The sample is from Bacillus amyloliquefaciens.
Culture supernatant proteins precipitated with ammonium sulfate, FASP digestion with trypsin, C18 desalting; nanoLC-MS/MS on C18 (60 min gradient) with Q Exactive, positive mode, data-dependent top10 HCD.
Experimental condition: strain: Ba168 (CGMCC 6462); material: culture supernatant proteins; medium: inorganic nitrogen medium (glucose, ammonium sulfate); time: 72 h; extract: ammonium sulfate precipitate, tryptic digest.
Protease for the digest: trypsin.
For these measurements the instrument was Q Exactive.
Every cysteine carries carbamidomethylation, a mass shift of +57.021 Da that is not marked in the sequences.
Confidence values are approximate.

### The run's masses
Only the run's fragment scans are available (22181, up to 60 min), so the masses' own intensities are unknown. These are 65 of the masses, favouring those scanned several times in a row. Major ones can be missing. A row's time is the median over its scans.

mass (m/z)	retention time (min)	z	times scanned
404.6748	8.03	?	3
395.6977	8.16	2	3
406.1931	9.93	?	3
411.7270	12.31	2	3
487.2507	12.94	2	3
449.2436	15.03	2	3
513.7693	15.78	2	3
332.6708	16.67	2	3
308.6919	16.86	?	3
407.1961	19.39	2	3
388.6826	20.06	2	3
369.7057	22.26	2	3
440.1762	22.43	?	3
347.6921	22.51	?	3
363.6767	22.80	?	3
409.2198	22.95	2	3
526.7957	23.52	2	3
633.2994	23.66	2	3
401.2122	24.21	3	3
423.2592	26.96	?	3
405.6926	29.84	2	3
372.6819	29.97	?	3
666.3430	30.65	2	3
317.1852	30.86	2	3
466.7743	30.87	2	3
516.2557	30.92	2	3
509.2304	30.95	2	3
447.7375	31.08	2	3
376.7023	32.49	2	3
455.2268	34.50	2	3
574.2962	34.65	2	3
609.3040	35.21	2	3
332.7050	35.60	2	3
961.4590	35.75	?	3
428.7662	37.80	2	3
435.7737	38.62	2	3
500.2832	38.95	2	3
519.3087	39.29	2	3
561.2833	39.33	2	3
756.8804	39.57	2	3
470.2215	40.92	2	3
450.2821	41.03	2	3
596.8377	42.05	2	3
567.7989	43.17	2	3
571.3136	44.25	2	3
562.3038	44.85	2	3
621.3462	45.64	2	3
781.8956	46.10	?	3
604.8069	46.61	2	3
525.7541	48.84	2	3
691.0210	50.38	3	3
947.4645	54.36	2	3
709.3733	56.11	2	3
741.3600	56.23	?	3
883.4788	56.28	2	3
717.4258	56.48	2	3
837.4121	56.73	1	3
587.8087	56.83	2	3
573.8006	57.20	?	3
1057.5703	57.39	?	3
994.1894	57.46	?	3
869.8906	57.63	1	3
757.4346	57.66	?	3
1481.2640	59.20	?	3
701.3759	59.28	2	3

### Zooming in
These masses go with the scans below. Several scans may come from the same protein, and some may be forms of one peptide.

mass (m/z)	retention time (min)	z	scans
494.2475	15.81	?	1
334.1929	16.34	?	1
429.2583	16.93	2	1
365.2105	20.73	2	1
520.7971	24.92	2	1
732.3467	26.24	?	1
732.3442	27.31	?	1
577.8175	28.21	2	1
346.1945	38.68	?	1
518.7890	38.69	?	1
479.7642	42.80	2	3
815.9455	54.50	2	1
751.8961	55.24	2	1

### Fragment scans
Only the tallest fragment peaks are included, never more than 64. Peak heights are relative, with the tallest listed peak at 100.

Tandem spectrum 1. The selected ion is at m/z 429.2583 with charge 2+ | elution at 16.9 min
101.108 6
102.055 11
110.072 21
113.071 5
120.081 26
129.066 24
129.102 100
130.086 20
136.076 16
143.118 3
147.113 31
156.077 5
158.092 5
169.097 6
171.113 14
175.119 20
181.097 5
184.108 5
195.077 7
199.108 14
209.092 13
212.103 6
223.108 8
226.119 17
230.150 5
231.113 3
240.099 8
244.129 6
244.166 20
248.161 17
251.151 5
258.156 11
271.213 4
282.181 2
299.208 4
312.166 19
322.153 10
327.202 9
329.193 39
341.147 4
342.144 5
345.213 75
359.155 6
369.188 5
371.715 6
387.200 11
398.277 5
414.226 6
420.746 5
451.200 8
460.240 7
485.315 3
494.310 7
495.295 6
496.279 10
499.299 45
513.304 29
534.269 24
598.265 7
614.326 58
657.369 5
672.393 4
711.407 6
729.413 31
Match: KGIVDPTK
Estimated confidence: 99%
From: Chaperonin GroEL (groL, A0A9Q3LHX1)
What each peak is: 101.108 [a1] | 129.102 [y1-H2O] | 130.086 [y1-NH3] | 147.113 [y1] | 169.097 [b2-NH3] | 230.150 [y2-H2O] | 248.161 [y2] | 271.213 [a3] | 282.181 [b3-NH3] | 299.208 [b3] | 327.202 [y3-H2O] | 345.213 [y3] | 398.277 [b4] | 420.746 [p-NH3++] | 460.240 [y4] | 495.295 [b5-H2O] | 496.279 [b5-NH3] | 513.304 [b5] | 672.393 [y6] | 711.407 [b7] | 729.413 [y7]

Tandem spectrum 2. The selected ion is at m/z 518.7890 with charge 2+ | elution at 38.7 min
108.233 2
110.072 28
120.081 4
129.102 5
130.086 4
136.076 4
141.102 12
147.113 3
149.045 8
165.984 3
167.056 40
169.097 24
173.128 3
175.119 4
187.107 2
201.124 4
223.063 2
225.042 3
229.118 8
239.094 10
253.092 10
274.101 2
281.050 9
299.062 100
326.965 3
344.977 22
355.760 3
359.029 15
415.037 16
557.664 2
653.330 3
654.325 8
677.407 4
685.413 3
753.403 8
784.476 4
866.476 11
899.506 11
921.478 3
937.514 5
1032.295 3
Match: HDVIFHIR
Estimated confidence: 70%
From: Rqc2 homolog RqcH (rqcH, A0AAP3YF41), if the peptide is right
What each peak is: 110.072 [imm(H)] | 120.081 [imm(F)] | 175.119 [y1] | 253.092 [b2] | 685.413 [y5] | 784.476 [y6] | 899.506 [y7]

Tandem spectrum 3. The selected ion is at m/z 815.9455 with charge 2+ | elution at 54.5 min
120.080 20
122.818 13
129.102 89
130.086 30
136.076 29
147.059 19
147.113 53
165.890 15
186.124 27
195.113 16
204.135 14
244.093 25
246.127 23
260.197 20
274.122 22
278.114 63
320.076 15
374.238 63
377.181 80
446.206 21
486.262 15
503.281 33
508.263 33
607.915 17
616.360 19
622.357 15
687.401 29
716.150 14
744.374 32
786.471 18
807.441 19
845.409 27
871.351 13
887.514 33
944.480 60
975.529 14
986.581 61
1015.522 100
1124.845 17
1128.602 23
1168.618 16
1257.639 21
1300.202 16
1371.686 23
Match: KGMEQAVTVAIENLK
Estimated confidence: 99%
From: Chaperonin GroEL (groL, A0A9Q3LHX1)
What each peak is: 129.102 [y1-H2O] | 130.086 [y1-NH3] | 147.113 [y1] | 186.124 [b2] | 244.093 [internal EN] | 260.197 [y2] | 374.238 [y3] | 446.206 [b4] | 486.262 [y4-NH3] | 503.281 [y4] | 508.263 [b10++] | 616.360 [y5] | 687.401 [y6] | 744.374 [b7] | 786.471 [y7] | 807.441 [p-NH3++] | 845.409 [b8] | 887.514 [y8] | 944.480 [b9] | 986.581 [y9] | 1015.522 [b10] | 1128.602 [b11] | 1257.639 [b12] | 1371.686 [b13]

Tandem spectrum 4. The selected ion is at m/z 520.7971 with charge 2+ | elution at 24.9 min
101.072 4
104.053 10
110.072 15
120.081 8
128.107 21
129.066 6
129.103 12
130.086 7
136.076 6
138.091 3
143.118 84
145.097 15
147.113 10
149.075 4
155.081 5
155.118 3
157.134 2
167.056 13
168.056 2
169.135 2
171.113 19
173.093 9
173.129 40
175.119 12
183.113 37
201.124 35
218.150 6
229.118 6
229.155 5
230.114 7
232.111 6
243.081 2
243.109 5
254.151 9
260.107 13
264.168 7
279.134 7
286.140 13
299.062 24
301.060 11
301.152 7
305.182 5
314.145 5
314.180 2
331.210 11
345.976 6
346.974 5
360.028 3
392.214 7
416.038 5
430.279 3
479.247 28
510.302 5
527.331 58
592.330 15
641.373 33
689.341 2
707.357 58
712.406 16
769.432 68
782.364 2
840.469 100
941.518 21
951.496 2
Match: VTAGANPVGVR
Estimated confidence: 99%
From: Chaperonin GroEL (groL, A0A9Q3LHX1)
What each peak is: 101.072 [internal AG-CO] | 129.066 [internal AG] | 145.097 [internal TA-CO] | 155.081 [internal TA-H2O] | 173.093 [internal TA] | 173.129 [a2] | 175.119 [y1] | 183.113 [b2-H2O] | 201.124 [b2] | 230.114 [internal TAG] | 243.109 [internal GAN] | 254.151 [b3-H2O] | 264.168 [y5++] | 301.152 [internal TAGA] | 314.145 [internal AGAN] | 314.180 [y3-NH3] | 331.210 [y3] | 430.279 [y4] | 510.302 [y5-NH3] | 527.331 [y5] | 641.373 [y6] | 712.406 [y7] | 769.432 [y8] | 840.469 [y9] | 941.518 [y10]

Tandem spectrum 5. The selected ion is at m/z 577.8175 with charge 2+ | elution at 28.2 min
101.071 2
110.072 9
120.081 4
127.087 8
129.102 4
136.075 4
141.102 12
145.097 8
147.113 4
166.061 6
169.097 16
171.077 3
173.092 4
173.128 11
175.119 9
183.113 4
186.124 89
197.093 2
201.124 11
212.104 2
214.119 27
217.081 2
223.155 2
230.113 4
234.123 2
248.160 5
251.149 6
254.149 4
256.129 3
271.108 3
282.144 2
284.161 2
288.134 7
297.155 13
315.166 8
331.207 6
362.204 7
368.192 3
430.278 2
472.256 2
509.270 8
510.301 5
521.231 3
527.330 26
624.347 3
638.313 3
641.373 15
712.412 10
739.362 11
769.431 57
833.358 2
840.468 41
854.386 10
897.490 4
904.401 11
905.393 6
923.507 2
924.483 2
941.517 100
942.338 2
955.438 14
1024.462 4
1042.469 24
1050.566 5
Compared with scan 4, the neutral mass is about 114.04 Da heavier. Shared peaks include scan 4's y3, y4, y5, y6, y7, y8, y9 and y10. Moved by the same mass: that scan's b2 to 315.166 (b3 here).
Match: NVTAGANPVGVR
Estimated confidence: 99%
From: Chaperonin GroEL (groL, A0A9Q3LHX1)
What each peak is: 145.097 [internal TA-CO] | 173.092 [internal TA] | 175.119 [y1] | 186.124 [a2] | 197.093 [b2-NH3] | 212.104 [internal NP] | 214.119 [b2] | 230.113 [internal TAG] | 254.149 [internal PVG] | 297.155 [b3-H2O] | 315.166 [b3] | 331.207 [y3] | 368.192 [b4-H2O] | 430.278 [y4] | 510.301 [y5-NH3] | 527.330 [y5] | 624.347 [y6-NH3] | 641.373 [y6] | 712.412 [y7] | 769.431 [y8] | 840.468 [y9] | 923.507 [y10-H2O] | 924.483 [y10-NH3] | 941.517 [y10]
Likely co-fragmented peptide: ISTDTEFNTK/2 at m/z 578.28, with 147.113 [y1] | 201.124 [b2] | 248.160 [y2] | 362.204 [y3] | 509.270 [y4] | 638.313 [y5] | 739.362 [y6] | 854.386 [y7] | 955.438 [y8] | 1042.469 [y9]

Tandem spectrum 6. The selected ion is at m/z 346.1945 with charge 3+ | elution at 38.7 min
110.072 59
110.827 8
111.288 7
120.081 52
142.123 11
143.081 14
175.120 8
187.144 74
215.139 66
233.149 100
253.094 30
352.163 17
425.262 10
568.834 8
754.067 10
Match: HDVIFHIR
Estimated confidence: 65%
From: Rqc2 homolog RqcH (rqcH, A0AAP3YF41), if the peptide is right
What each peak is: 110.072 [imm(H)] | 120.081 [imm(F)] | 175.120 [y1] | 253.094 [b2] | 352.163 [b3] | 425.262 [y3]

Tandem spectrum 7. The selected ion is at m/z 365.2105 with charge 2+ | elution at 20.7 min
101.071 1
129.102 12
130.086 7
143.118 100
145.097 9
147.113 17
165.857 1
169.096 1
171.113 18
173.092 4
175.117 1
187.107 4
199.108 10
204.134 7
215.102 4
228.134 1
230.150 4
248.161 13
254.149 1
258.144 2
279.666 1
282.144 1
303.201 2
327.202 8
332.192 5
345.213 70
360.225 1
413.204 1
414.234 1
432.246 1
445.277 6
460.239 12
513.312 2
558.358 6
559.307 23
Against scan 1, this peptide measures about 128.10 Da lighter. Shared peaks include scan 1's y1, y2, y3 and y4. Moved by the same mass: that scan's b3 to 171.113 (b2 here).
Match: GIVDPTK
Estimated confidence: 99%
From: Chaperonin GroEL (groL, A0A9Q3LHX1)
What each peak is: 129.102 [y1-H2O] | 130.086 [y1-NH3] | 143.118 [a2] | 147.113 [y1] | 171.113 [b2] | 187.107 [internal VD-CO] | 199.108 [internal PT] | 215.102 [internal VD] | 230.150 [y2-H2O] | 248.161 [y2] | 327.202 [y3-H2O] | 345.213 [y3] | 413.204 [internal VDPT] | 460.239 [y4] | 559.307 [y5]

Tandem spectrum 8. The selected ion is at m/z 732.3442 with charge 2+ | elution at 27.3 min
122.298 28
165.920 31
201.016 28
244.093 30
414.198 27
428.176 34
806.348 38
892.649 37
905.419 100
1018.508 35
Match: ENTTIVEGAGDTEK
Estimated confidence: 90%
From: Chaperonin GroEL (groL, A0A9Q3LHX1)
What each peak is: 244.093 [b2] | 428.176 [b4-H2O] | 806.348 [y8] | 905.419 [y9] | 1018.508 [y10]

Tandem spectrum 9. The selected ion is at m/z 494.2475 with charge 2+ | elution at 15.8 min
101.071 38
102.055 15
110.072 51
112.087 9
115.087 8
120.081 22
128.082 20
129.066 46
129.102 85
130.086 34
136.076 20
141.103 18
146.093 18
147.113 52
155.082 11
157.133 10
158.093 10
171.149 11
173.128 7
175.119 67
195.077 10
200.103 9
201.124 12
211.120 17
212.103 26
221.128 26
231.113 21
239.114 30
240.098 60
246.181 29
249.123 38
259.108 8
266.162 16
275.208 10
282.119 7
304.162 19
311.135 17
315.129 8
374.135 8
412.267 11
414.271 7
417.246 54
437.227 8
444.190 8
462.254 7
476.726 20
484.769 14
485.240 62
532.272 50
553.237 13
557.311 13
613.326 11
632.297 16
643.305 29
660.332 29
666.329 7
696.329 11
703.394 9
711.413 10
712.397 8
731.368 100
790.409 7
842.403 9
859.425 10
Match: QQAQDLER
Estimated confidence: 99%
From: Rqc2 homolog RqcH (rqcH, A0AAP3YF41)
What each peak is: 101.071 [a1] | 102.055 [imm(E)] | 112.087 [imm(R-NH3)] | 158.093 [y1-NH3] | 175.119 [y1] | 200.103 [internal QA] | 239.114 [b2-H2O] | 240.098 [b2-NH3] | 304.162 [y2] | 311.135 [b3-NH3] | 315.129 [internal AQD] | 417.246 [y3] | 485.240 [p-H2O++] | 532.272 [y4] | 553.237 [b5-H2O] | 643.305 [y5-NH3] | 660.332 [y5] | 731.368 [y6] | 842.403 [y7-NH3] | 859.425 [y7]

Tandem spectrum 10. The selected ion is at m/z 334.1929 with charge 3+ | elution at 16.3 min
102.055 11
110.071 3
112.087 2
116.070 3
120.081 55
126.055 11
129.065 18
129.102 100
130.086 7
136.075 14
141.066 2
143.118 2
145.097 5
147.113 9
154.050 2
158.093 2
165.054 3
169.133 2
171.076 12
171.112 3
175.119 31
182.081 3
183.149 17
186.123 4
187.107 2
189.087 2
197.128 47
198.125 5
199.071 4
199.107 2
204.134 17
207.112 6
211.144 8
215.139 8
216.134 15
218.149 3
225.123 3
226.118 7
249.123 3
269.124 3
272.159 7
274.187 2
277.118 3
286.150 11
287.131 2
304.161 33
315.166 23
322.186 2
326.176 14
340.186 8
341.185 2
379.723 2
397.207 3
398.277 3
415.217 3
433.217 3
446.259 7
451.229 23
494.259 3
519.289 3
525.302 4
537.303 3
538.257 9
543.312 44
Match: EISKPIEGK
Estimated confidence: 99%
From: Chaperonin GroEL (groL, A0A9Q3LHX1)
What each peak is: 102.055 [a1] | 129.102 [y1-H2O] | 130.086 [y1-NH3] | 147.113 [y1] | 186.123 [y2-H2O] | 187.107 [y2-NH3] | 204.134 [y2] | 215.139 [a2] | 225.123 [b2-H2O] | 272.159 [y5++] | 315.166 [y3-H2O] | 340.186 [internal PIE] | 379.723 [y7++] | 397.207 [internal PIEG] | 446.259 [y4] | 525.302 [y5-H2O] | 537.303 [b5-H2O] | 543.312 [y5]

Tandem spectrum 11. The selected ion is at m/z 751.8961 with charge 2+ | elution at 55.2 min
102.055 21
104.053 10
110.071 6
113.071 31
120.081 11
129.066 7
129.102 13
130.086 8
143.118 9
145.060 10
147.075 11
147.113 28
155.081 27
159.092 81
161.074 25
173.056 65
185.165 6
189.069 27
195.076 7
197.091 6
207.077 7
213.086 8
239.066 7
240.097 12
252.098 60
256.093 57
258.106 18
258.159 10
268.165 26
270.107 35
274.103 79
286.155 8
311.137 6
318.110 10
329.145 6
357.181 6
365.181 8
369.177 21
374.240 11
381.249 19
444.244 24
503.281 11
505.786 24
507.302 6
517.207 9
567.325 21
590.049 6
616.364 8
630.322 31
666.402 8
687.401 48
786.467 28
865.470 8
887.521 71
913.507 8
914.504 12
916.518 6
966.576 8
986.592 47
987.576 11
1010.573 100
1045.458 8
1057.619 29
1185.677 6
Relative to scan 3, this peptide measures about 128.10 Da lighter. Shared peaks include that scan's y1, y3, y4, y5, y6, y7, y8 and y9. Shifted by that mass: scan 3's b4 to 318.110 (b3 here).
Match: GMEQAVTVAIENLK
Estimated confidence: 99%
From: Chaperonin GroEL (groL, A0A9Q3LHX1)
What each peak is: 102.055 [imm(E)] | 104.053 [imm(M)] | 129.102 [y1-H2O] | 130.086 [y1-NH3] | 147.113 [y1] | 161.074 [a2] | 189.069 [b2] | 311.137 [internal EQA-H2O] | 318.110 [b3] | 329.145 [internal EQA] | 374.240 [y3] | 503.281 [y4] | 517.207 [b5] | 616.364 [y5] | 687.401 [y6] | 786.467 [y7] | 887.521 [y8] | 986.592 [y9] | 1057.619 [y10] | 1185.677 [y11]

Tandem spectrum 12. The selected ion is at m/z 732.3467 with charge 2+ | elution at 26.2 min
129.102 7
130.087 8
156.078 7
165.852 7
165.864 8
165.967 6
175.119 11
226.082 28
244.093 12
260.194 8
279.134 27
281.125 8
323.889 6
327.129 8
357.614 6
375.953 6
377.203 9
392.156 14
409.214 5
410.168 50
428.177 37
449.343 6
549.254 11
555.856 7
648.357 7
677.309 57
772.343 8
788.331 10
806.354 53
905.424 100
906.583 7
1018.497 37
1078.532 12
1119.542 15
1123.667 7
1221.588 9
Same precursor as scan 8. Shared peaks include that scan's b2, y8, y9 and y10.
Match: ENTTIVEGAGDTEK
Estimated confidence: 99%
From: Chaperonin GroEL (groL, A0A9Q3LHX1)
What each peak is: 129.102 [y1-H2O] | 130.087 [y1-NH3] | 226.082 [b2-H2O] | 244.093 [b2] | 327.129 [b3-H2O] | 377.203 [y3] | 428.177 [b4-H2O] | 549.254 [y5] | 677.309 [y7] | 788.331 [y8-H2O] | 806.354 [y8] | 905.424 [y9] | 1018.497 [y10] | 1119.542 [y11]

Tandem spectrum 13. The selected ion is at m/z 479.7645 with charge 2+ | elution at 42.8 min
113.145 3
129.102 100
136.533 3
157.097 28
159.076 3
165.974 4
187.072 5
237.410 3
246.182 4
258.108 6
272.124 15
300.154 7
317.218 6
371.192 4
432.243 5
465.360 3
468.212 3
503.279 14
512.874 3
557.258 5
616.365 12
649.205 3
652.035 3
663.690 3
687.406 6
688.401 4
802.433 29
Match: GVDALADAVK
Estimated confidence: 99%
From: Chaperonin GroEL (groL, A0A9Q3LHX1)
What each peak is: 129.102 [a2] | 157.097 [b2] | 159.076 [internal DA-CO] | 187.072 [internal DA] | 246.182 [y2] | 258.108 [internal ADA] | 272.124 [b3] | 300.154 [internal DAL] | 317.218 [y3] | 371.192 [internal DALA] | 432.243 [y4] | 503.279 [y5] | 616.365 [y6] | 687.406 [y7] | 802.433 [y8]

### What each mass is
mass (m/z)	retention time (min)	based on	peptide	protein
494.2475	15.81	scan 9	QQAQDLER	rqcH
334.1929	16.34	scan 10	EISKPIEGK	groL
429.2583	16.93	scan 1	KGIVDPTK	groL
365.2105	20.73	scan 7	GIVDPTK	groL
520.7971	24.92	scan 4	VTAGANPVGVR	groL
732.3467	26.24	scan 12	ENTTIVEGAGDTEK	groL
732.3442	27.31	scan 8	ENTTIVEGAGDTEK	groL
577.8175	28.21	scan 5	NVTAGANPVGVR	groL
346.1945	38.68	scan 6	HDVIFHIR (uncertain)	rqcH, if the peptide is right
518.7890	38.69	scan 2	HDVIFHIR (uncertain)	rqcH, if the peptide is right
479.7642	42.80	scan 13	GVDALADAVK	groL
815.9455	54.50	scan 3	KGMEQAVTVAIENLK	groL
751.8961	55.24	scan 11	GMEQAVTVAIENLK	groL

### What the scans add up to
- Scans 1, 3, 4, 5, 7, 8, 10, 11, 12 and 13: 9 peptides of Chaperonin GroEL (groL, A0A9Q3LHX1). These scans cover residues 18-27, 105-140, 326-339 and 488-495 of its 544 residues.